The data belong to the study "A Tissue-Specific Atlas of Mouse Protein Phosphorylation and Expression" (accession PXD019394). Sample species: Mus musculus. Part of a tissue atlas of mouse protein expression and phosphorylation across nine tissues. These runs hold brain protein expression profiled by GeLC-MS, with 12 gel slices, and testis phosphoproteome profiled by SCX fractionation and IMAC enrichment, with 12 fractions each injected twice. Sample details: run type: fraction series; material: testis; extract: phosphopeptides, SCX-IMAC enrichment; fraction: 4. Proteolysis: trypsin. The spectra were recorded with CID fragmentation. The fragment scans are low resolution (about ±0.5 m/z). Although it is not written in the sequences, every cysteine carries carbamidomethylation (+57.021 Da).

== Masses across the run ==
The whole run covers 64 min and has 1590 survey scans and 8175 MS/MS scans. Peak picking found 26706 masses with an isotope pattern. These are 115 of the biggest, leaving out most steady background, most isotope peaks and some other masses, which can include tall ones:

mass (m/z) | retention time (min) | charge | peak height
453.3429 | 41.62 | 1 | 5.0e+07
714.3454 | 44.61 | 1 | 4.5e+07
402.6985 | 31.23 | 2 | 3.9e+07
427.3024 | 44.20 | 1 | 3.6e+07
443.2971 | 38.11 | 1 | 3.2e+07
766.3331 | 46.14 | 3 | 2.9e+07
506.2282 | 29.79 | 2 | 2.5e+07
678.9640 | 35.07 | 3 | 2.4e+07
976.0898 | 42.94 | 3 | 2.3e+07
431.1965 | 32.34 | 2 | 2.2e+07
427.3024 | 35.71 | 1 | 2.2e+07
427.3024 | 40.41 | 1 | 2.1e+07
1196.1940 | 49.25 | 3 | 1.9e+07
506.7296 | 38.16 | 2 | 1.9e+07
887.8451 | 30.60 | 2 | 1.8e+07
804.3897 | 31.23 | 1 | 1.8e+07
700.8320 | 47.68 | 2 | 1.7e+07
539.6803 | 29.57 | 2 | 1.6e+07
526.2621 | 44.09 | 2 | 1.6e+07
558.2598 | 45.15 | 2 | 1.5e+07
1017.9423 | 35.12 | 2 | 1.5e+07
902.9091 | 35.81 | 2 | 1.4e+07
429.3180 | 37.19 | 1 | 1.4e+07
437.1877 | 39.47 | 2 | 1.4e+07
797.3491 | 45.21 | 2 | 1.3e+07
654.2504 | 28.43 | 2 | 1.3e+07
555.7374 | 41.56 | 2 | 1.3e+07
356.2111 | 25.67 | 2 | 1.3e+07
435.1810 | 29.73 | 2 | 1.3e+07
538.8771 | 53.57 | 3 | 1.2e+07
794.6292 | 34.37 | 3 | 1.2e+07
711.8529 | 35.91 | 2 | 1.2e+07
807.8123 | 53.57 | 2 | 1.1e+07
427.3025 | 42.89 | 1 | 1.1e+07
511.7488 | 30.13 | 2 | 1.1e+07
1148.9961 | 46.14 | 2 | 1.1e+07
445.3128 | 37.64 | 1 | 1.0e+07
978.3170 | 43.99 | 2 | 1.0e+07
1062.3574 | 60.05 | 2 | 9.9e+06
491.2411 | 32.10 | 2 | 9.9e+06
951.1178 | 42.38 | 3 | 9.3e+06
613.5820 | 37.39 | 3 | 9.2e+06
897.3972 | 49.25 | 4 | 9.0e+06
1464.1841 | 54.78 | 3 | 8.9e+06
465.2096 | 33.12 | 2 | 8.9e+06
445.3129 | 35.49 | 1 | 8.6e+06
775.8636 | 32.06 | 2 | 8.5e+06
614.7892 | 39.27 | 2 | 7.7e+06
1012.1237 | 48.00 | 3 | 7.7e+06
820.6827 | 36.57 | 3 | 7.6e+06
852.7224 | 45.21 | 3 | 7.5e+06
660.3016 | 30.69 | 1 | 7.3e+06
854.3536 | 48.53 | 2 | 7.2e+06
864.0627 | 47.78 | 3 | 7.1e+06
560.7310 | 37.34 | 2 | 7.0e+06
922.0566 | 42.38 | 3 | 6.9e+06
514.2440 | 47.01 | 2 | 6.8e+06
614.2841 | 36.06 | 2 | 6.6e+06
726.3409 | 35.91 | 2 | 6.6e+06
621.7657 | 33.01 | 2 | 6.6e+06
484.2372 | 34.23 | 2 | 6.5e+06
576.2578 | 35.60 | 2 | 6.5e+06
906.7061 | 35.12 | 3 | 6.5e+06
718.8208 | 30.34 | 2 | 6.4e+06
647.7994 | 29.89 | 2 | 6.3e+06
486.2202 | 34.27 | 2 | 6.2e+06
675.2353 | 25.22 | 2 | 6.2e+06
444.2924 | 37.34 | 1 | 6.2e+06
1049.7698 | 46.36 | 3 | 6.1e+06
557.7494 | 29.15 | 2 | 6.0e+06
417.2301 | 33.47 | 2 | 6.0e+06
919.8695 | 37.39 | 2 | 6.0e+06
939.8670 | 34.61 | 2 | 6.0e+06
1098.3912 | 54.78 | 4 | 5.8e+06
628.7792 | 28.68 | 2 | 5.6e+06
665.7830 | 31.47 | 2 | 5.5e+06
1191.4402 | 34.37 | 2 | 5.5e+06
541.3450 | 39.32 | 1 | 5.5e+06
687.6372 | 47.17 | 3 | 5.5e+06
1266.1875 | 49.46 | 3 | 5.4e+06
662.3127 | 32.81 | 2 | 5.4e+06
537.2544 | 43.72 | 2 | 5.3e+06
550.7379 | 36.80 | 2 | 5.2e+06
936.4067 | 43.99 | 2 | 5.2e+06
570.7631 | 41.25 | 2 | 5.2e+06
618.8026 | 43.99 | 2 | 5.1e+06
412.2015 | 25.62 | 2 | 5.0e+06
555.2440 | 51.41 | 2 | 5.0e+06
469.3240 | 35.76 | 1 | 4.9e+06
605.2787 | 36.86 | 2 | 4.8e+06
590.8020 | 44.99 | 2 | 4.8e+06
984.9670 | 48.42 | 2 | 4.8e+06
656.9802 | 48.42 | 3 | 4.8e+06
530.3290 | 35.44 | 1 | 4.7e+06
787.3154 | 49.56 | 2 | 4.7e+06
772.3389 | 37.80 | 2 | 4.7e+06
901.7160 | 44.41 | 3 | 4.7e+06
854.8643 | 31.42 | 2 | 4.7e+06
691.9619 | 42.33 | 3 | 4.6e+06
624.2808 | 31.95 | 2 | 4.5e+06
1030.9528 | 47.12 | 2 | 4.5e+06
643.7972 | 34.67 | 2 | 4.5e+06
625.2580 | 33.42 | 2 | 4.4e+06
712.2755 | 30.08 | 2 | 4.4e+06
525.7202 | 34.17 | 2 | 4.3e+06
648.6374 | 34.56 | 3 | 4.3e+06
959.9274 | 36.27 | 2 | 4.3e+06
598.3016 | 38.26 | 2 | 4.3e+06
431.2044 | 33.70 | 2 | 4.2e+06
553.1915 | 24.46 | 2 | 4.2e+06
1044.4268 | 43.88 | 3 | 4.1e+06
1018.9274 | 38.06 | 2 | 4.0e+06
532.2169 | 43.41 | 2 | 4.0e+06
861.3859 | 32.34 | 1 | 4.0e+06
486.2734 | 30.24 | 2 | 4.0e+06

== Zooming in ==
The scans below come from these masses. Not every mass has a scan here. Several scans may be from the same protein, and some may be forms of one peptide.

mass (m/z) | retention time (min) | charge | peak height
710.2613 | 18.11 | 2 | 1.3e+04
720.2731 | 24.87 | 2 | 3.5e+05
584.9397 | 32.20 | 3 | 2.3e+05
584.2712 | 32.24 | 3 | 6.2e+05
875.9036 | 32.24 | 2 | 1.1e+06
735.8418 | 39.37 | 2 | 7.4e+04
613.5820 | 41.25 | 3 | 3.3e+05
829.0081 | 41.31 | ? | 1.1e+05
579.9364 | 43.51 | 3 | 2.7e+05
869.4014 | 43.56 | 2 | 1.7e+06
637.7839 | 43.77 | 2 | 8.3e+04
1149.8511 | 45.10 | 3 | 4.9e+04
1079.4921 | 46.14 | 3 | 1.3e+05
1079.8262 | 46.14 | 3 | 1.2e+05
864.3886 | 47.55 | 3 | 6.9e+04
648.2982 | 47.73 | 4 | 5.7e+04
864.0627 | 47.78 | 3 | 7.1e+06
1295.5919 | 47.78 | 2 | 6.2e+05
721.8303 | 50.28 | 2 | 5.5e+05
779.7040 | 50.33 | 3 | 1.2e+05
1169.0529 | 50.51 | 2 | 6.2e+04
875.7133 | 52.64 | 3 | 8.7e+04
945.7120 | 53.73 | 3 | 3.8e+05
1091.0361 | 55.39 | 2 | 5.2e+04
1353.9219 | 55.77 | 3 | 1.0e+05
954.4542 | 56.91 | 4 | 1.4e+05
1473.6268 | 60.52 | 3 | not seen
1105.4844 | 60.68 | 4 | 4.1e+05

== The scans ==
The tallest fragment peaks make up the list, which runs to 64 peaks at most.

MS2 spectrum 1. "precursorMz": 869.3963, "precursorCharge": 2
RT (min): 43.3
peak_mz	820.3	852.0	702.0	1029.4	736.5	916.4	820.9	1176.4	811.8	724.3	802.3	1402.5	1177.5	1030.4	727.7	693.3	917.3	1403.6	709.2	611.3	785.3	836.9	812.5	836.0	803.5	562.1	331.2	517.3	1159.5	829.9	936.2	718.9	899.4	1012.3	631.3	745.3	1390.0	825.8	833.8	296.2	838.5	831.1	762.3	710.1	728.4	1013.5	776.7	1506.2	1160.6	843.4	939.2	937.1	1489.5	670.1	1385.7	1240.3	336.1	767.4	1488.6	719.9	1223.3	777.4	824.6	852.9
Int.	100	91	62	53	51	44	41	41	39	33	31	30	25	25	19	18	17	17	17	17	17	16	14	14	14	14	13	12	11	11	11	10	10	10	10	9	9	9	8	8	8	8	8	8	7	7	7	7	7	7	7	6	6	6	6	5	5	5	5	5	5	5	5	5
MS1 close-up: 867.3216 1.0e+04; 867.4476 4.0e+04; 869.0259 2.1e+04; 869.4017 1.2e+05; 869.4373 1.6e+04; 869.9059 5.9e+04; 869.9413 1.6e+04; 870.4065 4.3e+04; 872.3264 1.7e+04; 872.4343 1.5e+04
Matched peaks:
mz,ion
331.2,y3 +VGR
517.3,y5 +SV
631.3,y6 +N
745.3,y7 +N
802.3,y8 +G
916.4,y9 +N
1029.4,y10 +L
1176.4,y11 +F
1402.5,y13 +PE
702.0,y13++
833.8,y15++ +PS[Phospho]
336.1,b3 +APS[Phospho]
562.1,b5 +PE
709.2,b6 +F
936.2,b8 +LN
899.4,y9-NH3
1159.5,y11-NH3
736.5,y14-H3PO4++
724.3,b7-H3PO4
1488.6,b14-H2O
1489.5,b14-NH3
785.3,y8-NH3 or y14++
820.3,precursor-H3PO4++
710.1,b6 iso1
803.5,y8 iso1
917.3,y9 iso1
937.1,b8 iso1
1030.4,y10 iso1
1160.6,y11-NH3 iso1
1177.5,y11 iso1
1403.6,y13 iso1
Proposed sequence: APS[Phospho]PEFLNGNNSVVGR (prob. 90%)

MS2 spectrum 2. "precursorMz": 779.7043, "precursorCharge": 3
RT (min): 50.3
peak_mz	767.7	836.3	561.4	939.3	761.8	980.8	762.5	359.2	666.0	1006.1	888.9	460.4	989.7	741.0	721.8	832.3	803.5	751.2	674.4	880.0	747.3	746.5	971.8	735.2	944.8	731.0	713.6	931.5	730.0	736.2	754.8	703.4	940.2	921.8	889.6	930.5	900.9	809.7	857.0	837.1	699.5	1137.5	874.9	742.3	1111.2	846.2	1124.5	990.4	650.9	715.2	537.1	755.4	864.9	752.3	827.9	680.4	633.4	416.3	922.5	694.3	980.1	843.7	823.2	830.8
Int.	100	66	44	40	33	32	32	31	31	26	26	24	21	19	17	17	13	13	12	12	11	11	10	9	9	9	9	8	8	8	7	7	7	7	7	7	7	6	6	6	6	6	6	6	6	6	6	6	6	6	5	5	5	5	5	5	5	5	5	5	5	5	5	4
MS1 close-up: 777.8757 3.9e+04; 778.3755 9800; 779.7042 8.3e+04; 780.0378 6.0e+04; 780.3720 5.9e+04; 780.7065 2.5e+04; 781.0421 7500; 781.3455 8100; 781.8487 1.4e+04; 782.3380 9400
Matched peaks:
mz,ion
359.2,y3 +PSR
460.4,y4 +T
561.4,y5 +T
674.4,y6 +I
803.5,y7 +E
650.9,y11++
694.3,y12++ +S
751.2,y13++ +N
836.3,y15++ +LG
900.9,y16++ +E
1006.1,y18++ +PL
1124.5,b11
767.7,b14++ +S[Phospho]QD
832.3,b15++ +E
888.9,b16++ +I
939.3,b17++ +T
731.0,y14-H3PO4++
762.5,b7-NH3
880.0,b16-H2O++
989.7,b19-H3PO4++
747.3,precursor-H3PO4+++
Proposed sequence: LVNPLELGNSSS[Phospho]QDEITTPSR (prob. 65%) or LVNPLELGNSS[Phospho]SQDEITTPSR (prob. 20%) or LVNPLELGNS[Phospho]SSQDEITTPSR (prob. 15%)

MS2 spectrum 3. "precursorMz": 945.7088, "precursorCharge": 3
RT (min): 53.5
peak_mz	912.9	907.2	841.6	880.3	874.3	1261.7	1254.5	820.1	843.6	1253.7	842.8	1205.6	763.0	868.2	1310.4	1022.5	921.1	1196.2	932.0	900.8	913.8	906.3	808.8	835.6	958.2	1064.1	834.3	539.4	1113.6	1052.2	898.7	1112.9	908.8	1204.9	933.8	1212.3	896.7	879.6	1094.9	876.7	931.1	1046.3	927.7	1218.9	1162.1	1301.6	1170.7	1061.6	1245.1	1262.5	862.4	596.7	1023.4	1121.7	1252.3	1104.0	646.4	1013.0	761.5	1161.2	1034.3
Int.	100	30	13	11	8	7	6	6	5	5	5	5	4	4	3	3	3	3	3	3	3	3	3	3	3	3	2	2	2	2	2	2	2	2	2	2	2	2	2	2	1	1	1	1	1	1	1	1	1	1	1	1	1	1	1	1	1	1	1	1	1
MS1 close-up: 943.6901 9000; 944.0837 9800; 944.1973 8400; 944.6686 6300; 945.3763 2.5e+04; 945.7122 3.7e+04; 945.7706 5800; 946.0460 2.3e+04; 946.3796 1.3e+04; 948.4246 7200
Matched peaks:
mz,ion
539.4,y9++
763.0,y13++
907.2,y15++ +EC
958.2,y16++ +T
1022.5,y17++ +E
1112.9,y18++ +T[Phospho]
1310.4,b10
1064.1,y18-H3PO4++
1204.9,y20-H3PO4++
1261.7,y21-H3PO4++
841.6,y21-H3PO4+++
912.9,precursor-H3PO4+++
Proposed sequence: TLLS[Phospho]DT[Phospho]ETECGCDDSKTDISWLK selected as M+1 (prob. 75%) or TLLS[Phospho]DTET[Phospho]ECGCDDSKTDISWLK selected as M+1 (prob. 10%) or TLLSDT[Phospho]ET[Phospho]ECGCDDSKTDISWLK selected as M+1 (prob. 5%)

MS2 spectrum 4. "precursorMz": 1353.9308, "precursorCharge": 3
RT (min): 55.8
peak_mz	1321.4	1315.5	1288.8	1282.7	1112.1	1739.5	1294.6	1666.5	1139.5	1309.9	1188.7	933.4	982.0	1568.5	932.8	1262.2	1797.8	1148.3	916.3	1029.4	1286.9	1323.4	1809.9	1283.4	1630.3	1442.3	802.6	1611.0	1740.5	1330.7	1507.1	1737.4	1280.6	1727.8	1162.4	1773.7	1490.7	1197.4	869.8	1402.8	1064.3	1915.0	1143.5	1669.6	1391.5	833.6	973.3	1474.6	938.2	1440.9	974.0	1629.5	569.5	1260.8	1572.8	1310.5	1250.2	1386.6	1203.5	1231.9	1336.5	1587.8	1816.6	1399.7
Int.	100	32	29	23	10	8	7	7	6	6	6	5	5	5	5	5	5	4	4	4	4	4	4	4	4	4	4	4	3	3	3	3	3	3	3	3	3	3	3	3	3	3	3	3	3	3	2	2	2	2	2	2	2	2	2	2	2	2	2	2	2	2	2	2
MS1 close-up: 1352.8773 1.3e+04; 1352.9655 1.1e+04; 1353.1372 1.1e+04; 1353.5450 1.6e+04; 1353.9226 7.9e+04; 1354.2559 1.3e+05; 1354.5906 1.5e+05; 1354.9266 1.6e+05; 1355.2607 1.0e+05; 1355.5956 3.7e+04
Matched peaks:
mz,ion
916.3,y9
1029.4,y10 +L
982.0,y18++
1112.1,y20++ +PY
1399.7,y24++
1315.5,y33+++
1629.5,b26++
1568.5,y15-H3PO4
932.8,y18-H3PO4++
1282.7,y33-H3PO4+++
1739.5,b14-H3PO4
1148.3,b19-H3PO4++
1280.6,b21-H3PO4++
1321.4,precursor-H3PO4+++
1740.5,b14-H3PO4 iso1
Proposed sequence: DFTQDYDYITKS[Phospho]LS[Phospho]PYPKAPS[Phospho]PEFLNGNNSVVGR (prob. 40%) or DFT[Phospho]QDYDYITKSLS[Phospho]PYPKAPS[Phospho]PEFLNGNNSVVGR (prob. 20%) or DFTQDYDYIT[Phospho]KSLS[Phospho]PYPKAPS[Phospho]PEFLNGNNSVVGR (prob. 10%)

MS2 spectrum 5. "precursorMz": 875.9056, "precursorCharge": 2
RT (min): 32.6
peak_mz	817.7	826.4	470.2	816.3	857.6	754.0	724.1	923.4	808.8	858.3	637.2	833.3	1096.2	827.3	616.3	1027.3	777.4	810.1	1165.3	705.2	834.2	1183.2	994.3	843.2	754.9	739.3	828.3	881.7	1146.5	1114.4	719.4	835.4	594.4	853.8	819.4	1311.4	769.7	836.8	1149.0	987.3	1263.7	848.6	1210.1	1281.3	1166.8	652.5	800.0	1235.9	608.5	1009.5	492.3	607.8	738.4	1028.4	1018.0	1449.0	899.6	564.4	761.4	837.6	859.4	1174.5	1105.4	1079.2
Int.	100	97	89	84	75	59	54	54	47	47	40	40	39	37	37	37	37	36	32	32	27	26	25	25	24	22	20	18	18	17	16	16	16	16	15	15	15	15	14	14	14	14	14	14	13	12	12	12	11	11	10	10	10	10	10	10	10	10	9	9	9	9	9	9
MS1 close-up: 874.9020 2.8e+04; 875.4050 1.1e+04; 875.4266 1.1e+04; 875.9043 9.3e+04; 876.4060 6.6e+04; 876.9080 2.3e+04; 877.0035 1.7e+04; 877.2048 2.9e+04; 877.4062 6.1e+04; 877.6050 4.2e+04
Matched peaks:
mz,ion
470.2,y4
637.2,y5 +S[Phospho]
724.1,y6 +S
923.4,y8 +AQ
994.3,y9 +A
1311.4,y12 +TSE
1027.3,b11
1114.4,b12 +S
1281.3,b13 +S[Phospho]
1105.4,y10-H2O
1009.5,b11-H2O
1028.4,b11 iso1
Proposed sequence: GTPALTSEAAQSS[Phospho]PPTR (prob. 98%)

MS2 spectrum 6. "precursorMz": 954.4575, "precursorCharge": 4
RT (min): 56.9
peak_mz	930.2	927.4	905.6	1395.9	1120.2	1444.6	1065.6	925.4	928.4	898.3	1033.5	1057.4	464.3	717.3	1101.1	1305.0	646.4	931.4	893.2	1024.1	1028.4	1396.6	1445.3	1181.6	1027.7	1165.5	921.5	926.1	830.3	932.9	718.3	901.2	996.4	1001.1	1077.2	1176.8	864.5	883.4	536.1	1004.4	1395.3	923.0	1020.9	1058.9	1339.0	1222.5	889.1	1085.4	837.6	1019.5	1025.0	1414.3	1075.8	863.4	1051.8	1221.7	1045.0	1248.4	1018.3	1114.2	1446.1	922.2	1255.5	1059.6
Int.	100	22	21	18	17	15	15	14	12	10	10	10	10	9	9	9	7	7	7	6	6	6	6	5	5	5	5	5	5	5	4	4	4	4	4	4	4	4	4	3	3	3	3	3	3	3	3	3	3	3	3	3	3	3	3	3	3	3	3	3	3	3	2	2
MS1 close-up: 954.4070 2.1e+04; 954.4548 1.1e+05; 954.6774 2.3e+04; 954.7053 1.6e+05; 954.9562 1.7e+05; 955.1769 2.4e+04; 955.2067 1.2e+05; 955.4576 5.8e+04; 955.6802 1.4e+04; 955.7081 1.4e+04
Matched peaks:
mz,ion
717.3,y6
927.4,y8 +PI
464.3,y8++
1045.0,y19++
1077.2,b10
1033.5,b29+++
863.4,b17-H3PO4++
1339.0,b26-H3PO4++
1395.9,b27-H3PO4++
1057.4,y28+++ or b30+++
930.2,precursor-H3PO4++++
718.3,y6 iso1
928.4,y8 iso1
Proposed sequence: SSSSLLAS[Phospho]PS[Phospho]HIAAKEPT[Phospho]PSIASDISLPIATQELR (prob. 10%) or SSSS[Phospho]LLAS[Phospho]PSHIAAKEPTPSIASDIS[Phospho]LPIATQELR (prob. 10%) or S[Phospho]SSSLLAS[Phospho]PSHIAAKEPTPSIASDIS[Phospho]LPIATQELR (prob. 10%) or SSS[Phospho]SLLAS[Phospho]PSHIAAKEPTPSIASDIS[Phospho]LPIATQELR (prob. 10%)

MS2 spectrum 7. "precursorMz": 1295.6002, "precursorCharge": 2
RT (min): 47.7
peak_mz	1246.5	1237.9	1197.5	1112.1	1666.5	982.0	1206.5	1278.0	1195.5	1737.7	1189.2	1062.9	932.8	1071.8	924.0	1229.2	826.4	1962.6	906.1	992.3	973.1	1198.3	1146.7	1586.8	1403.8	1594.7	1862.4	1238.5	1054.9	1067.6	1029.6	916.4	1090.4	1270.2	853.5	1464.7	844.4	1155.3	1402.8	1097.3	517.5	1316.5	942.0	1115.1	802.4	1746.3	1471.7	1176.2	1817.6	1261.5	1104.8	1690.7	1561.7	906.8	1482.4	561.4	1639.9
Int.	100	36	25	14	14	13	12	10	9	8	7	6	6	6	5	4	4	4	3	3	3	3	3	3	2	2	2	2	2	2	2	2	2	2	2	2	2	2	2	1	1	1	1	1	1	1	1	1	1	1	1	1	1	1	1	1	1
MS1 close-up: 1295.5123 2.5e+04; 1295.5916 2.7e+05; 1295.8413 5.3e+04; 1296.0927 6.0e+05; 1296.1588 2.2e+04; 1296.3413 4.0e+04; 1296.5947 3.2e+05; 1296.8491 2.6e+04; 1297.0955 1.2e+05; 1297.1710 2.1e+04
Matched peaks:
mz,ion
1666.5,y15
1737.7,y16 +A
1962.6,y18 +PK
982.0,y18++
1112.1,y20++ +PY
1195.5,y21++ +S[Phospho]
932.8,y18-H3PO4++
1062.9,y20-H3PO4++
1146.7,y21-H3PO4++
826.4,b8-H3PO4
906.1,b8-H2O
1090.4,b10-H3PO4
1316.5,b12-H3PO4
1690.7,b15-H3PO4
1246.5,precursor-H3PO4++
Proposed sequence: SLS[Phospho]PYPKAPS[Phospho]PEFLNGNNSVVGR (prob. 85%)

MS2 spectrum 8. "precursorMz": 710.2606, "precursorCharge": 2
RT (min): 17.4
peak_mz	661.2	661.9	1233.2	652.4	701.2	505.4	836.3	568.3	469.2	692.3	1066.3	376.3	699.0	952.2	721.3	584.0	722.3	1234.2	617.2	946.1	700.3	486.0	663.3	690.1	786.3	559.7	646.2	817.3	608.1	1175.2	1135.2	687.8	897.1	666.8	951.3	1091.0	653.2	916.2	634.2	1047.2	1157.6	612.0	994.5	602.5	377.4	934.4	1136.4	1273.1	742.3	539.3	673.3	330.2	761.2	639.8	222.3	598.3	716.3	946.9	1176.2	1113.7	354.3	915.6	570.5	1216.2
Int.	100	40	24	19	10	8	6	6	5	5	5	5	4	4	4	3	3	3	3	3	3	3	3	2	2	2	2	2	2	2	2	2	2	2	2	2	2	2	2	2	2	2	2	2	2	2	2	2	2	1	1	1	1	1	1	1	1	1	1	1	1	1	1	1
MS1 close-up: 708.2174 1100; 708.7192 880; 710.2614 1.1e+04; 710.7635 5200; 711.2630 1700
Matched peaks:
mz,ion
376.3,y3 +TQK
505.4,y4 +E
721.3,y6 +SE
836.3,y7 +D
1066.3,y9 +DD
1233.2,y10 +S[Phospho]
469.2,b4
584.0,b5 +D
699.0,b6 +D
786.3,b7 +S
568.3,y10-H3PO4++
486.0,b5-H3PO4
817.3,b8-H3PO4
946.1,b9-H3PO4
1047.2,b10-H3PO4
1175.2,b11-H3PO4
661.2,precursor-H3PO4++
701.2,precursor-H2O++
377.4,y3 iso1
1176.2,b11-H3PO4 iso1
1234.2,y10 iso1
Proposed sequence: SVS[Phospho]DDDSEETQK (prob. 99%)

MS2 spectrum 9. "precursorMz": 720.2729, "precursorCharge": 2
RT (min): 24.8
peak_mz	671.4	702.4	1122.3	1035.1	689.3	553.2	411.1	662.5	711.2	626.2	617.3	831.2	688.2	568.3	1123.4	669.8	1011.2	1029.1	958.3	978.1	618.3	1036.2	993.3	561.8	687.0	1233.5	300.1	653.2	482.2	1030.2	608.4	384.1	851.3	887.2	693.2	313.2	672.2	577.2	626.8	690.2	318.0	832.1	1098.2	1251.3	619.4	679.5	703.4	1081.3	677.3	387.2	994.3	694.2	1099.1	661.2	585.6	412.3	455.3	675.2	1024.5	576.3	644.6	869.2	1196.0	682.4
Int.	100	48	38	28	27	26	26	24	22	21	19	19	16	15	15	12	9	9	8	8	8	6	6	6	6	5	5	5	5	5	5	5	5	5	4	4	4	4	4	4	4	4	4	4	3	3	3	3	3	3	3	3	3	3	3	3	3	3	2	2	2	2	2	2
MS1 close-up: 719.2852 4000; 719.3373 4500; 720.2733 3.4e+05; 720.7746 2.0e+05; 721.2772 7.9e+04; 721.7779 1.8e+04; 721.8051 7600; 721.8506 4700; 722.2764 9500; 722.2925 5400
Matched peaks:
mz,ion
411.1,y3 +S[Phospho]PK
482.2,y4 +A
553.2,y5 +A
831.2,y7 +DY
978.1,y8 +M[Oxidation]
1035.1,y9 +G
1122.3,y10 +S
561.8,y10++
1251.3,y11 +E
626.2,y11++
669.8,y12++ +S
318.0,b3 +TSE
887.2,b8
958.3,b9 +A
1029.1,b10 +A
313.2,y3-H3PO4
384.1,y4-H3PO4
455.3,y5-H3PO4
1024.5,y10-H3PO4
617.3,y11-H2O++
300.1,b3-H2O
869.2,b8-H2O
1011.2,b10-H2O
1098.2,b11-H3PO4
671.4,precursor-H3PO4++
711.2,precursor-H2O++
412.3,y3 iso1
832.1,y7 iso1
1030.2,b10 iso1
1036.2,y9 iso1
1099.1,b11-H3PO4 iso1
1123.4,y10 iso1
Proposed sequence: TSESGM[Oxidation]DYAAS[Phospho]PK (prob. 99%)

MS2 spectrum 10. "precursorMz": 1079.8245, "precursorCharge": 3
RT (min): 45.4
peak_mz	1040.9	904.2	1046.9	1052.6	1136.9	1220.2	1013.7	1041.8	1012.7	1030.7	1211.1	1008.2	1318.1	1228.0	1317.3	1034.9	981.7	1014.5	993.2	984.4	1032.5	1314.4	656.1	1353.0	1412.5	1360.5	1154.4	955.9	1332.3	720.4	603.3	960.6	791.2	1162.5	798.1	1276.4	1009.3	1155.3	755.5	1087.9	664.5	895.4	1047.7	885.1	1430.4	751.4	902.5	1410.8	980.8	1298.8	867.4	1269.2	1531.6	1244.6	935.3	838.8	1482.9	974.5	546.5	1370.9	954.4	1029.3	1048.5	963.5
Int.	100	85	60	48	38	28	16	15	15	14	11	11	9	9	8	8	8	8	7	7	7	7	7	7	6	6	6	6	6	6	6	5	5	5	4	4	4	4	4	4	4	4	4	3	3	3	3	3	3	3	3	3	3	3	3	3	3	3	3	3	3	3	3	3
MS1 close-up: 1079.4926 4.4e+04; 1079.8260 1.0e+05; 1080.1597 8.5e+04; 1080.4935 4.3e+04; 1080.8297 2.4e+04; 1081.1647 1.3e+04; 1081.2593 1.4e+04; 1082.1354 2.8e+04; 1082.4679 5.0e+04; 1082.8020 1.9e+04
Matched peaks:
mz,ion
603.3,y5
1154.4,y10
791.2,y14++
904.2,y16++ +PE
960.6,y17++ +L
1052.6,y19++ +PS
1136.9,y21++ +PA
1220.2,y22++ +S[Phospho]
1370.9,y25++ +TSL
1228.0,y23-H3PO4++
867.4,b8-H3PO4
993.2,b19-H3PO4++
1482.9,b28-H3PO4++
1317.3,b25-H3PO4++ or b12
1046.9,precursor-H3PO4+++
Proposed sequence: TVS[Phospho]ETSLS[Phospho]PAPSLPEAAQRPEEPVPEAMR selected as M+1 (prob. 35%) or T[Phospho]VSETSLS[Phospho]PAPSLPEAAQRPEEPVPEAMR selected as M+1 (prob. 30%) or TVSETS[Phospho]LS[Phospho]PAPSLPEAAQRPEEPVPEAMR selected as M+1 (prob. 20%) or TVSET[Phospho]SLS[Phospho]PAPSLPEAAQRPEEPVPEAMR selected as M+1 (prob. 10%)

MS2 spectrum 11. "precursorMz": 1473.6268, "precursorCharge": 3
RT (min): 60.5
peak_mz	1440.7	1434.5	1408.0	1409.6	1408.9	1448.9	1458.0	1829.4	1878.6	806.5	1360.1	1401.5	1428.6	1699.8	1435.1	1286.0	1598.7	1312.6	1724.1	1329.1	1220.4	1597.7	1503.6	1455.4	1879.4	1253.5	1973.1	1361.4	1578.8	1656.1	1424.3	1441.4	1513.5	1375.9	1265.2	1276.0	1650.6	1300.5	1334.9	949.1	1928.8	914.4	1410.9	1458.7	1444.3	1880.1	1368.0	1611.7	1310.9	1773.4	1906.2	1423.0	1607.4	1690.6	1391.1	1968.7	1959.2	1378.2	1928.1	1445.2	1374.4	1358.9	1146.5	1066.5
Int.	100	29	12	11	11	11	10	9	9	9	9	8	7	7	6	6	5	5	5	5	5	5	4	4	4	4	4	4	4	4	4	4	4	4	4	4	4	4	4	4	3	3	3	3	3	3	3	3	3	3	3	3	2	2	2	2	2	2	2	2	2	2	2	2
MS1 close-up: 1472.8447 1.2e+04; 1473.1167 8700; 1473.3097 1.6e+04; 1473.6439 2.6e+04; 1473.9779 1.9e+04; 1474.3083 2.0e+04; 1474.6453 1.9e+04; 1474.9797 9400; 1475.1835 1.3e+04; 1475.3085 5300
Matched peaks:
mz,ion
914.4,y8
1300.5,y11 +EQE
1401.5,y12 +T
1611.7,y14 +PL
806.5,y14++
1360.1,y24++
1409.6,y25++ +V
1458.0,y26++ +P
1656.1,y30++
1773.4,y32++ +FS
1878.6,y34++ +PL
1503.6,b14
1578.8,y29-H3PO4++
1607.4,y30-H3PO4++
1829.4,y34-H3PO4++
1146.5,b11-H2O
1440.7,precursor-H3PO4+++
Proposed sequence: TSEFPTPLFSGPLEPVACGSVIS[Phospho]EGS[Phospho]PLTEQEESSPSHDR selected as M+1 (prob. 50%) or TSEFPTPLFSGPLEPVACGS[Phospho]VISEGS[Phospho]PLTEQEESSPSHDR selected as M+1 (prob. 20%) or TSEFPTPLFSGPLEPVACGS[Phospho]VIS[Phospho]EGSPLTEQEESSPSHDR selected as M+1 (prob. 10%)

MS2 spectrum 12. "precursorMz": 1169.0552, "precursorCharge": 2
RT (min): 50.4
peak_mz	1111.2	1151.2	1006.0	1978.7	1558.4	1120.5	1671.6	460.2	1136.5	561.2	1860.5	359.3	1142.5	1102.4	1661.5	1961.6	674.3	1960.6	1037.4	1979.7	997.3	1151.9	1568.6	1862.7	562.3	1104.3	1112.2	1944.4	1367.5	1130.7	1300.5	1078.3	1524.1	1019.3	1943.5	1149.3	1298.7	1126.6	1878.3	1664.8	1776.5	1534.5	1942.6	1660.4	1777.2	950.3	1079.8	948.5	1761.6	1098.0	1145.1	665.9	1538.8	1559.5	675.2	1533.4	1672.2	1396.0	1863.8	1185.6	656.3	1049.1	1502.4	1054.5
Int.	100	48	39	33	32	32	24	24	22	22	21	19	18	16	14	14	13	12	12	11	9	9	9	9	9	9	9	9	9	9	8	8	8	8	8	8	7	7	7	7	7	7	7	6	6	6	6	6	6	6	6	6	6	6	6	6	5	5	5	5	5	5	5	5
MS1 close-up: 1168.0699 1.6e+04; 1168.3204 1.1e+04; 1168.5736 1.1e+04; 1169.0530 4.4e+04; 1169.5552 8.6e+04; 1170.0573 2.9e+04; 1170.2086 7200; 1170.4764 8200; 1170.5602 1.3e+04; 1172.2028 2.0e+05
Matched peaks:
mz,ion
359.3,y3 +PSR
460.2,y4 +T
561.2,y5 +T
674.3,y6 +I
1300.5,y11
1558.4,y14 +GNS
1671.6,y15 +L
1006.0,y18++ +PLE
950.3,b9
1037.4,b10 +S
1534.5,b14
1776.5,b16 +EI
1978.7,b18 +TT
656.3,y6-H2O
948.5,y17-H2O++
1019.3,b10-H2O
1860.5,b17-NH3
1120.5,precursor-H3PO4++
562.3,y5 iso1
675.2,y6 iso1
1559.5,y14 iso1
1979.7,b18 iso1
Proposed sequence: LVNPLELGNSSS[Phospho]QDEITTPSR (prob. 55%) or LVNPLELGNSS[Phospho]SQDEITTPSR (prob. 40%)

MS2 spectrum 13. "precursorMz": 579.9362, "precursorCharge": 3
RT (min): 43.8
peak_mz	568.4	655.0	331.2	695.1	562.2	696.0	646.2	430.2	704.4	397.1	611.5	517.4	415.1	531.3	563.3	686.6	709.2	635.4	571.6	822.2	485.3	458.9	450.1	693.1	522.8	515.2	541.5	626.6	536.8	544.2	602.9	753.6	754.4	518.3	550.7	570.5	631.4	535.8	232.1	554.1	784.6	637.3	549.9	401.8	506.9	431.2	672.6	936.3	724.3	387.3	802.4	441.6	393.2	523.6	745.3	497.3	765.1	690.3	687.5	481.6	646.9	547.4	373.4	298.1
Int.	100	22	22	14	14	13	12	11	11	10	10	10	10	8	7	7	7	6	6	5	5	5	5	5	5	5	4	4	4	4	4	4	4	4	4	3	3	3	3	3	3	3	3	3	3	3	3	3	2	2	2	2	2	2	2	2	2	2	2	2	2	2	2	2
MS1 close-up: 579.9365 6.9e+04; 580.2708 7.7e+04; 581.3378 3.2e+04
Same neutral mass as scan 1, at another charge. The peaks in common include scan 1's b6, b8, y3, y5, y6, y7 and y8.
Matched peaks:
mz,ion
232.1,y2 +GR
331.2,y3 +V
430.2,y4 +V
517.4,y5 +S
631.4,y6 +N
745.3,y7 +N
802.4,y8 +G
401.8,y8++
458.9,y9++ +N
515.2,y10++ +L
709.2,b6
936.3,b8 +LN
611.5,b11++ +GNN
655.0,b12++ +S
704.4,b13++ +V
415.1,b4-H2O
724.3,b7-H3PO4
562.2,b5 or b11-H3PO4++
431.2,y4 iso1
518.3,y5 iso1
Proposed sequence: APS[Phospho]PEFLNGNNSVVGR (prob. 99%)

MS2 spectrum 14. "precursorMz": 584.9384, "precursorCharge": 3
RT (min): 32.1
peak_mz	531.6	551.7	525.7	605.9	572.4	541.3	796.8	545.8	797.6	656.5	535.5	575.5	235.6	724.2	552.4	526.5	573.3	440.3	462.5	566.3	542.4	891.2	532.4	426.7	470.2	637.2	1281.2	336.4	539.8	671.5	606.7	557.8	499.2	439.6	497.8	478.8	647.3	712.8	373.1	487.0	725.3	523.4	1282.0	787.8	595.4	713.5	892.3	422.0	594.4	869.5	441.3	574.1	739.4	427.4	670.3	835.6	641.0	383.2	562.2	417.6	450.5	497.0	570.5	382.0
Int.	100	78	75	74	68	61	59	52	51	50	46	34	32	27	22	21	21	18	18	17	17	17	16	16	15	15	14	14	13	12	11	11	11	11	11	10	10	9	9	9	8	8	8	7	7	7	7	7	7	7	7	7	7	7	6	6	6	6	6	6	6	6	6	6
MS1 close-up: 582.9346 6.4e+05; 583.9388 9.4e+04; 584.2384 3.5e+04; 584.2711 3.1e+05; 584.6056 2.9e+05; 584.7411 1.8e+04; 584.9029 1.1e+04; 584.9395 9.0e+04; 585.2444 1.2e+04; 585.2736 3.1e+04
Matched peaks:
mz,ion
373.1,y3 +PTR
470.2,y4 +P
235.6,y4++
637.2,y5 +S[Phospho]
724.2,y6 +S
426.7,y7++ +Q
462.5,y8++ +A
497.8,y9++ +A
562.2,y10++ +E
605.9,y11++ +S
656.5,y12++ +T
712.8,y13++ +L
796.8,y15++ +PA
440.3,b5
541.3,b6 +T
450.5,b10++
557.8,b12++ +QS
647.3,y12-H2O++
787.8,y15-H2O++
551.7,precursor-H3PO4+++
542.4,b6 iso1
725.3,y6 iso1
Proposed sequence: GTPALTSEAAQSS[Phospho]PPTR selected as M+2 (prob. 98%)

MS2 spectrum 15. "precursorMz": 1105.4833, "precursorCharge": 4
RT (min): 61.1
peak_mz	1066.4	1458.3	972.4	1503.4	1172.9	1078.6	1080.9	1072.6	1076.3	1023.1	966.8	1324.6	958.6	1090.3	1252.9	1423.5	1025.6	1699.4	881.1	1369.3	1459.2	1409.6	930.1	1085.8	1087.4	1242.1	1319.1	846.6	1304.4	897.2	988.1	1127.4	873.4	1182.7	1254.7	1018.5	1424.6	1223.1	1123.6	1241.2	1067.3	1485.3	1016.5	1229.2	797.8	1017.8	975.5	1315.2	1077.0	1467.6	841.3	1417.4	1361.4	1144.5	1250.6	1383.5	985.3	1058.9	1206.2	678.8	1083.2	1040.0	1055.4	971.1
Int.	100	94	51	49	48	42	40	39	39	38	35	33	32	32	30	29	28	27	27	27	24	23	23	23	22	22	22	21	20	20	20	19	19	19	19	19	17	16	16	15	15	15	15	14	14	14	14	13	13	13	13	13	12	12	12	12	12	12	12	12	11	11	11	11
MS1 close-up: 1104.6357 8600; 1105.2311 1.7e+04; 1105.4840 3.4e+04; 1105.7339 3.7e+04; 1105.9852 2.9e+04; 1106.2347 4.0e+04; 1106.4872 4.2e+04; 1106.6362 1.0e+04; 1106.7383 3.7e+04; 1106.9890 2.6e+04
Matched peaks:
mz,ion
846.6,y14++
930.1,y15++ +S[Phospho]
958.6,y16++ +G
1023.1,y17++ +E
1066.4,y18++ +S
1172.9,y20++ +VI
1324.6,y23++ +CGS
1409.6,y25++ +VA
1458.3,y26++ +P
972.4,y26+++
1085.8,y29+++ +PLE
1182.7,y32+++ +FSG
873.4,b8
1087.4,b21++
1144.5,b22++ +I
1025.6,y9-H3PO4
1383.5,y12-H3PO4
881.1,y15-H3PO4++
1078.6,b21-H2O++
1315.2,b26-H3PO4++
1123.6,y20-H3PO4++ or y9
1080.9,precursor-H3PO4++++
Proposed sequence: TSEFPTPLFSGPLEPVACGSVISEGS[Phospho]PLTEQEESS[Phospho]PSHDR selected as M+1 (prob. 45%) or TSEFPTPLFSGPLEPVACGSVISEGS[Phospho]PLTEQEES[Phospho]SPSHDR selected as M+1 (prob. 10%) or TSEFPTPLFSGPLEPVACGSVISEGS[Phospho]PLTEQEESSPS[Phospho]HDR selected as M+1 (prob. 10%) or TSEFPTPLFSGPLEPVACGSVISEGS[Phospho]PLT[Phospho]EQEESSPSHDR selected as M+1 (prob. 10%)

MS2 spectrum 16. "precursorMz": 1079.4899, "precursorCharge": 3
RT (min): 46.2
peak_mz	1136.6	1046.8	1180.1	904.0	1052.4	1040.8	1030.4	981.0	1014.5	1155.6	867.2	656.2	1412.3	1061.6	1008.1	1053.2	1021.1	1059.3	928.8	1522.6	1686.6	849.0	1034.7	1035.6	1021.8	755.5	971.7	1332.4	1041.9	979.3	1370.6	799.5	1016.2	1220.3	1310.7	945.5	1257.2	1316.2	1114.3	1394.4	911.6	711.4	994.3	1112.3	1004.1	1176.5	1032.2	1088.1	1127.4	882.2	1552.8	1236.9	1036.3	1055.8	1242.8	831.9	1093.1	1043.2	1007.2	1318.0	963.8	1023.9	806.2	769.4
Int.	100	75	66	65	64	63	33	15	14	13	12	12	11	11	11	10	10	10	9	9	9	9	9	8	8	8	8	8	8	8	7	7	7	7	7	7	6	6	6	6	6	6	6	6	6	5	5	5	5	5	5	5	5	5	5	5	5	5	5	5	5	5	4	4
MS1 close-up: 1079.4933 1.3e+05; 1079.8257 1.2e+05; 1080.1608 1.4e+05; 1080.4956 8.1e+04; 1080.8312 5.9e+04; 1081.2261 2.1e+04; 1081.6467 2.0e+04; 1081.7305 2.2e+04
Matched peaks:
mz,ion
799.5,y7
1310.7,y11
656.2,y11++
904.0,y16++
1004.1,y18++ +SL
1052.4,y19++ +P
1088.1,y20++ +A
1136.6,y21++ +P
1180.1,y22++ +S
1236.9,y23++ +L
1370.6,y25++ +TS[Phospho]
867.2,b8-H3PO4
1522.6,b28-H2O++
755.5,y13++ or b14-H2O++
1046.8,precursor-H3PO4+++
Proposed sequence: TVS[Phospho]ETS[Phospho]LSPAPSLPEAAQRPEEPVPEAMR (prob. 25%) or TVS[Phospho]ET[Phospho]SLSPAPSLPEAAQRPEEPVPEAMR (prob. 15%) or T[Phospho]VSETS[Phospho]LSPAPSLPEAAQRPEEPVPEAMR (prob. 15%) or T[Phospho]VSET[Phospho]SLSPAPSLPEAAQRPEEPVPEAMR (prob. 15%)

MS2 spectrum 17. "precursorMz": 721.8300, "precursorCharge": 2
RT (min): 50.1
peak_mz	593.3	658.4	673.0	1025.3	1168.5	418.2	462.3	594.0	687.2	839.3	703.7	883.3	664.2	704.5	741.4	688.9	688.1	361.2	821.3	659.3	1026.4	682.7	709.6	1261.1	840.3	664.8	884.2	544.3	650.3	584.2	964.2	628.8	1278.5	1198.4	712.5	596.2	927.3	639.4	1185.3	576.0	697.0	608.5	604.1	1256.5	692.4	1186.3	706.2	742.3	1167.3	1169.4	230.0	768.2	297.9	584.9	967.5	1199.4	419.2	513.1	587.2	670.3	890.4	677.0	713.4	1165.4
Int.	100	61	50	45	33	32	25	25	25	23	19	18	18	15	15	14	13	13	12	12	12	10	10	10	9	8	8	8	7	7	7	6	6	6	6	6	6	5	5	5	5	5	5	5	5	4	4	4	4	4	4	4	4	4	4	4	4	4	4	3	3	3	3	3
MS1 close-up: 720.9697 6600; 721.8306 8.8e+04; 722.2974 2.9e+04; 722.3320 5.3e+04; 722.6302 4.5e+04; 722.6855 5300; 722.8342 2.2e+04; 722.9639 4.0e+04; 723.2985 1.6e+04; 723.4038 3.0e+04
Matched peaks:
mz,ion
361.2,y3 +TIK
462.3,y4 +T
658.4,y6 +PV
839.3,y7 +T[Phospho]
1025.3,y8 +W
593.3,y9++ +C
1256.5,y10 +A
628.8,y10++
418.2,b3 +WAC
604.1,b4 +W
741.4,y7-H3PO4
821.3,y7-H2O
1168.5,y9-NH3
687.2,b5-H3PO4
883.3,b7-H3PO4
1165.4,b9-H2O
1278.5,b10-H2O
230.0,a2
673.0,precursor-H3PO4++
419.2,b3 iso1
659.3,y6 iso1
688.1,b5-H3PO4 iso1
742.3,y7-H3PO4 iso1
840.3,y7 iso1
884.2,b7-H3PO4 iso1
1026.4,y8 iso1
1169.4,y9-NH3 iso1
Proposed sequence: WACWT[Phospho]PVTTIK (prob. 99%)

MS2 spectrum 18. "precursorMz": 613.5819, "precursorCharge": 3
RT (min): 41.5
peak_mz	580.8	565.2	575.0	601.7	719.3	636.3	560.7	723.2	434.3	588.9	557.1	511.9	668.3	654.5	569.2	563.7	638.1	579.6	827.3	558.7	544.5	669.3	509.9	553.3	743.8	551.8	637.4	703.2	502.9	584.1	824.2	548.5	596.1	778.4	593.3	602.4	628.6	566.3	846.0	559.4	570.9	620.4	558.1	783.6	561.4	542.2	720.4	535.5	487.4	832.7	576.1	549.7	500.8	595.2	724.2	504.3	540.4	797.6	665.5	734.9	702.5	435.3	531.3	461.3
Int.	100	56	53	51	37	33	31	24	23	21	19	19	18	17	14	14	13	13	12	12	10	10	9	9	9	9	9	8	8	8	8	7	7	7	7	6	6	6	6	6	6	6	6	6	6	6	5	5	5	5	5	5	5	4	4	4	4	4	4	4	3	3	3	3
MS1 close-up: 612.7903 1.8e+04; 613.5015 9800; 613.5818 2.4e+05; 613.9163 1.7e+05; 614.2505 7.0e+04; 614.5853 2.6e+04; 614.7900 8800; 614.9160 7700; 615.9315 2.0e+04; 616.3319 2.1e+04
Matched peaks:
mz,ion
434.3,y3 +CVR
565.2,y4 +M
636.3,y5 +A
723.2,y6 +S
560.7,y9++ +S[Phospho]ET
743.8,y12++ +PRI
827.3,y13++ +S[Phospho]
719.3,b6
558.7,b9++ +S[Phospho]ET
638.1,b11++ +SA
703.2,b12++ +M
511.9,y9-H3PO4++
509.9,b9-H3PO4++
553.3,b10-H3PO4++
654.5,b12-H3PO4++
580.8,precursor-H3PO4+++
435.3,y3 iso1
566.3,y4 iso1
637.4,y5 iso1
720.4,b6 iso1
724.2,y6 iso1
Proposed sequence: GQS[Phospho]PRIS[Phospho]ETSAMCVR (prob. 85%) or GQS[Phospho]PRISET[Phospho]SAMCVR (prob. 10%)

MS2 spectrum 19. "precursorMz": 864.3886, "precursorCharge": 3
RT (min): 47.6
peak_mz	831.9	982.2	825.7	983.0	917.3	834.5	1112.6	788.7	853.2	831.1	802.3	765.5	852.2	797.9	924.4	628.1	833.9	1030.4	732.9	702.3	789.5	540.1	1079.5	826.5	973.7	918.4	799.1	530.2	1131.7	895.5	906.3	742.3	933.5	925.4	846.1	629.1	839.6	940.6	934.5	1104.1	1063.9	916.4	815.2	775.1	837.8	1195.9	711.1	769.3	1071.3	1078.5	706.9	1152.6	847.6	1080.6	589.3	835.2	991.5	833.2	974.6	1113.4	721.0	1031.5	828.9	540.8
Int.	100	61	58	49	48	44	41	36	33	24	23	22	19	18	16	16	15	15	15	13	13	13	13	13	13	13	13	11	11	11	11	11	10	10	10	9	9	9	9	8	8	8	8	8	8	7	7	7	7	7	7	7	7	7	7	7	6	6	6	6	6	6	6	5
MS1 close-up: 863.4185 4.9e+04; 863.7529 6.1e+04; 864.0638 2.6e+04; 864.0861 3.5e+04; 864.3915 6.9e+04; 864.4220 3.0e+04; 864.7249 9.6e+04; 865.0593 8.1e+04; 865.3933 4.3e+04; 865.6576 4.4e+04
Matched peaks:
mz,ion
711.1,y6
834.5,y15++
982.2,y18++ +PKA
1063.9,y19++ +Y
1112.6,y20++ +P
628.1,b5
853.2,b7 +PK
924.4,b8 +A
530.2,b5-H3PO4
906.3,b8-H2O
1131.7,b21-H3PO4++
742.3,y13++ or y20+++
797.9,b14++ or y21+++
831.9,precursor-H3PO4+++
925.4,b8 iso1
Proposed sequence: SLS[Phospho]PYPKAPSPEFLN[Deamidated]GNNS[Phospho]VVGR (prob. 80%)

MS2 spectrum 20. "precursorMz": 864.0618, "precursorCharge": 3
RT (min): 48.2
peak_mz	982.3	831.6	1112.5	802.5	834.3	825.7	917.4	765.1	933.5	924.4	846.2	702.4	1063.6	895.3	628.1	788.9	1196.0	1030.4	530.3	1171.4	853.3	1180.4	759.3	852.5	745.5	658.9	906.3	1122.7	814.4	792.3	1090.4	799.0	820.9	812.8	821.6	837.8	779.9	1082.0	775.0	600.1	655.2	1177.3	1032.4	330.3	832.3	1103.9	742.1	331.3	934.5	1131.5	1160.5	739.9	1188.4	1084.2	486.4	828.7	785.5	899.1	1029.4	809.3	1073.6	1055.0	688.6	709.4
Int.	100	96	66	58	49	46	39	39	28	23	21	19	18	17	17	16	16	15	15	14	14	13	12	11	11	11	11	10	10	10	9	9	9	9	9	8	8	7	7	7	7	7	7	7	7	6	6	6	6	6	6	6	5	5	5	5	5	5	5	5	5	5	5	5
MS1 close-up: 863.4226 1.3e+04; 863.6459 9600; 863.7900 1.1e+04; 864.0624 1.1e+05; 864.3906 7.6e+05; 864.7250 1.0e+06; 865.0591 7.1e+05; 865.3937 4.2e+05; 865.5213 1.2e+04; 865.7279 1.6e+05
The same neutral mass as scan 7, in a different charge state and at about the same time. Recurring here: that scan's y18++, y20++ and y21++.
Matched peaks:
mz,ion
745.5,y7
802.5,y8 +G
1029.4,y10 +LN
834.3,y15++
933.5,y17++ +KA
982.3,y18++ +P
1063.6,y19++ +Y
1112.5,y20++ +P
1196.0,y21++ +S[Phospho]
628.1,b5
853.3,b7 +PK
924.4,b8 +A
1188.4,b10 +PS[Phospho]
837.8,b14++
895.3,b15++ +N
1180.4,b21++
530.3,b5-H3PO4
906.3,b8-H2O
1090.4,b10-H3PO4
658.9,b12-H3PO4++
788.9,b14-H3PO4++
846.2,b15-H3PO4++
1032.4,b19-H3PO4++
1131.5,b21-H3PO4++
831.6,precursor-H3PO4+++
Proposed sequence: SLS[Phospho]PYPKAPS[Phospho]PEFLNGNNSVVGR (prob. 90%) or S[Phospho]LSPYPKAPS[Phospho]PEFLNGNNSVVGR (prob. 10%)

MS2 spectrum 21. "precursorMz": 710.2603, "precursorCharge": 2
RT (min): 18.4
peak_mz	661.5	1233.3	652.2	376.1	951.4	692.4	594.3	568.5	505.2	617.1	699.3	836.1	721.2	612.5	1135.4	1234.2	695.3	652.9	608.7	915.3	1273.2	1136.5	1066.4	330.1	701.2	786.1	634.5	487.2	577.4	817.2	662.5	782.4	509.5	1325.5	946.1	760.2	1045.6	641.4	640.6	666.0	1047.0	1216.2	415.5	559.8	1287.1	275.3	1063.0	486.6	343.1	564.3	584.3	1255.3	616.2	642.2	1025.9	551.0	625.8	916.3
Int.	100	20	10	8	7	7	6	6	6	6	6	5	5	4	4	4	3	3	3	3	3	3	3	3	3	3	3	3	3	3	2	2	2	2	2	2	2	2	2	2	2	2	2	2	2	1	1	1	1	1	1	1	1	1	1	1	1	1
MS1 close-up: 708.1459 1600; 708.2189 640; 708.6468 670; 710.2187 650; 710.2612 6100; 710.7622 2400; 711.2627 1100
Same precursor as scan 8. Shared peaks include that scan's b7, y3, y4, y6, y9 and y10.
Matched peaks:
mz,ion
376.1,y3 +TQK
505.2,y4 +E
721.2,y6 +SE
951.4,y8 +DD
1066.4,y9 +D
1233.3,y10 +S[Phospho]
786.1,b7
915.3,b8 +E
1273.2,b11 +ETQ
487.2,y4-H2O
1135.4,y10-H3PO4
817.2,b8-H3PO4
946.1,b9-H3PO4
661.5,precursor-H3PO4++
701.2,precursor-H2O++
916.3,b8 iso1
1136.5,y10-H3PO4 iso1
1234.2,y10 iso1
Proposed sequence: SVS[Phospho]DDDSEETQK (prob. 98%)

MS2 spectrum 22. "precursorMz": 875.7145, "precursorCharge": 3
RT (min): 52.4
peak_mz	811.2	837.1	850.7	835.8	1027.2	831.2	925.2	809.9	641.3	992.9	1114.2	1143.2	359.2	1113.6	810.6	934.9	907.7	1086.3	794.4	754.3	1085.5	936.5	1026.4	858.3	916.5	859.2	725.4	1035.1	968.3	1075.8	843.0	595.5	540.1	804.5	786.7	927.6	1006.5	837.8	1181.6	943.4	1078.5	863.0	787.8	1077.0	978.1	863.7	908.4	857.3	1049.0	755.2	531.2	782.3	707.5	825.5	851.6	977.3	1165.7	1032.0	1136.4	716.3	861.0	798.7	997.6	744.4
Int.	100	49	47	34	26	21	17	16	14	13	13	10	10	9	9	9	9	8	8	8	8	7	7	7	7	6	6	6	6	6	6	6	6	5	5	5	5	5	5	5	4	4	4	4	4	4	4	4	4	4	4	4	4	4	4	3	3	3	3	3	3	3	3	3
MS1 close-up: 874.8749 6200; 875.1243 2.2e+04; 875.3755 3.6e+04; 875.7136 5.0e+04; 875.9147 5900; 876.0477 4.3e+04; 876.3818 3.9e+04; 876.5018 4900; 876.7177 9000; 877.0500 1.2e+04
Matched peaks:
mz,ion
359.2,y3 +PSR
540.1,y4 +T[Phospho]
641.3,y5 +T
754.3,y6 +I
831.2,y13++
1086.3,y18++
1143.2,y19++ +N
794.4,b7
1165.7,b11
992.9,b17++
725.4,y12-H3PO4++
782.3,y13-H3PO4++
811.2,y14-H3PO4++
850.7,y14-H2O++
755.2,y6 iso1
Proposed sequence: KLVNPLELGNSS[Phospho]S[Phospho]QDEITT[Phospho]PSR (prob. 50%) or KLVNPLELGNS[Phospho]SS[Phospho]QDEITT[Phospho]PSR (prob. 15%) or KLVNPLELGNS[Phospho]S[Phospho]SQDEITT[Phospho]PSR (prob. 15%) or KLVNPLELGNSS[Phospho]S[Phospho]QDEITTPS[Phospho]R (prob. 5%)

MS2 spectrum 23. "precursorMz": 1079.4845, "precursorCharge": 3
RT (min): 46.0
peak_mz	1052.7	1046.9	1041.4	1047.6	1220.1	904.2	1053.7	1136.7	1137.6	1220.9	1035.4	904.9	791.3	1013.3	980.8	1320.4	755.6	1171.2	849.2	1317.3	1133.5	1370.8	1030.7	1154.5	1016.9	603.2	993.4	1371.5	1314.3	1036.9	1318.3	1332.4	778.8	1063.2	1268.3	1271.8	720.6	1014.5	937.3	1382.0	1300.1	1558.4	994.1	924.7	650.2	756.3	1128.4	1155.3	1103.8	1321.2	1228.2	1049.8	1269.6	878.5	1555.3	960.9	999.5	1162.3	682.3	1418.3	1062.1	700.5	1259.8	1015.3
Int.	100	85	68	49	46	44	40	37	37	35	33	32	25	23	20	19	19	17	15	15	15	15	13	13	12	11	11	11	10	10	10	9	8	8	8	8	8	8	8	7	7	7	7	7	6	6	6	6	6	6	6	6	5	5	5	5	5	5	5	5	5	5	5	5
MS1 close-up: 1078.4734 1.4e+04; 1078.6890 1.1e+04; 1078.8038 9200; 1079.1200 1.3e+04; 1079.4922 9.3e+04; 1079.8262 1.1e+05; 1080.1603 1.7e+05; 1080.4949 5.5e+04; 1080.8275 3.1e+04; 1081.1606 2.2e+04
Matched peaks:
mz,ion
603.2,y5
1154.5,y10
791.3,y14++
904.2,y16++ +PE
1052.7,y19++ +PSL
1136.7,y21++ +PA
1220.1,y22++ +S[Phospho]
1320.4,y24++ +SL
1370.8,y25++ +T
1133.5,b10
700.5,b7-H3PO4
1035.4,b10-H3PO4
993.4,b19-H3PO4++
1041.4,b20-H3PO4++
1382.0,b26-H3PO4++
937.3,a8
1317.3,b25-H3PO4++ or b12
1046.9,precursor-H3PO4+++
1155.3,y10 iso1
Proposed sequence: TVS[Phospho]ETSLS[Phospho]PAPSLPEAAQRPEEPVPEAMR (prob. 50%) or T[Phospho]VSETSLS[Phospho]PAPSLPEAAQRPEEPVPEAMR (prob. 30%) or TVSET[Phospho]SLS[Phospho]PAPSLPEAAQRPEEPVPEAMR (prob. 5%)

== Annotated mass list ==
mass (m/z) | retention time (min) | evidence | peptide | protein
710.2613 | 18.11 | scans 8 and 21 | SVS[Phospho]DDDSEETQK | Sycp2
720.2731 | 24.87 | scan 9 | TSESGM[Oxidation]DYAAS[Phospho]PK | Sycp2
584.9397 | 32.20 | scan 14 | GTPALTSEAAQSS[Phospho]PPTR selected as M+2 | Radil
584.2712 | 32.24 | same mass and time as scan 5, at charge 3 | GTPALTSEAAQSS[Phospho]PPTR | Radil
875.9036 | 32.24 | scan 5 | GTPALTSEAAQSS[Phospho]PPTR | Radil
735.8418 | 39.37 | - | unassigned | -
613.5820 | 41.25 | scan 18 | GQS[Phospho]PRIS[Phospho]ETSAMCVR (site uncertain) | Sycp2
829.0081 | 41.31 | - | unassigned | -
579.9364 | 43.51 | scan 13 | APS[Phospho]PEFLNGNNSVVGR | Sycp2
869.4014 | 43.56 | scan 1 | APS[Phospho]PEFLNGNNSVVGR | Sycp2
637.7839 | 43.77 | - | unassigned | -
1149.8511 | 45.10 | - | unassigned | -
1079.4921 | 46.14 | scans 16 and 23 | TVS[Phospho]ETSLS[Phospho]PAPSLPEAAQRPEEPVPEAMR (site uncertain) | Radil
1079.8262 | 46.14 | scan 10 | TVS[Phospho]ETSLS[Phospho]PAPSLPEAAQRPEEPVPEAMR selected as M+1 (site uncertain) | Radil
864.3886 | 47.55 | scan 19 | SLS[Phospho]PYPKAPSPEFLN[Deamidated]GNNS[Phospho]VVGR (uncertain) | Sycp2, if the peptide is right
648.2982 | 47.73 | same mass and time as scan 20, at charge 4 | SLS[Phospho]PYPKAPS[Phospho]PEFLNGNNSVVGR (site uncertain) | Sycp2
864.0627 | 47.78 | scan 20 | SLS[Phospho]PYPKAPS[Phospho]PEFLNGNNSVVGR (site uncertain) | Sycp2
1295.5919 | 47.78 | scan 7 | SLS[Phospho]PYPKAPS[Phospho]PEFLNGNNSVVGR | Sycp2
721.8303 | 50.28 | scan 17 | WACWT[Phospho]PVTTIK | Sycp2
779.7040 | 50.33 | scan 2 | LVNPLELGNSSS[Phospho]QDEITTPSR (site uncertain) | Sycp2
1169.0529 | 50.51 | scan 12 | LVNPLELGNSSS[Phospho]QDEITTPSR (site uncertain) | Sycp2
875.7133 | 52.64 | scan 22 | KLVNPLELGNSS[Phospho]S[Phospho]QDEITT[Phospho]PSR (site uncertain) | Sycp2
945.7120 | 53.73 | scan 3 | TLLS[Phospho]DT[Phospho]ETECGCDDSKTDISWLK selected as M+1 (site uncertain) | Sycp2
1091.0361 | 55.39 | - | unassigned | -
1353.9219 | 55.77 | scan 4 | DFTQDYDYITKS[Phospho]LS[Phospho]PYPKAPS[Phospho]PEFLNGNNSVVGR (only a guess) | Sycp2, if the peptide is right
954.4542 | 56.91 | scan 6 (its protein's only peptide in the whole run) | SSSSLLAS[Phospho]PS[Phospho]HIAAKEPT[Phospho]PSIASDISLPIATQELR (only a guess) | Esyt2, if the peptide is right (rests on one peptide)
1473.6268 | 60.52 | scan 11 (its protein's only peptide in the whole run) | TSEFPTPLFSGPLEPVACGSVIS[Phospho]EGS[Phospho]PLTEQEESSPSHDR selected as M+1 (site uncertain) | Srpk2 (rests on one peptide)
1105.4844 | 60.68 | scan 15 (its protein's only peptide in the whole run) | TSEFPTPLFSGPLEPVACGSVISEGS[Phospho]PLTEQEESS[Phospho]PSHDR selected as M+1 (only a guess) | Srpk2, if the peptide is right (rests on one peptide)

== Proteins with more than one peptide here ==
- Scans 1, 2, 3, 7, 8, 9, 12, 13, 17, 18, 20, 21 and 22: 9 peptides of Synaptonemal complex protein 2 (Sycp2, Q9CUU3). These scans cover residues 446-467, 517-529, 604-614, 644-655, 911-933 and 1115-1152 of its 1500 residues. Scans 4 and 19 may belong here too.
- Scans 5, 10, 14 and 23: 2 peptides of Ras-associating and dilute domain-containing protein (Radil, Q69Z89). These scans cover residues 223-239 and 243-271 of its 1099 residues. Scan 16 may belong here too.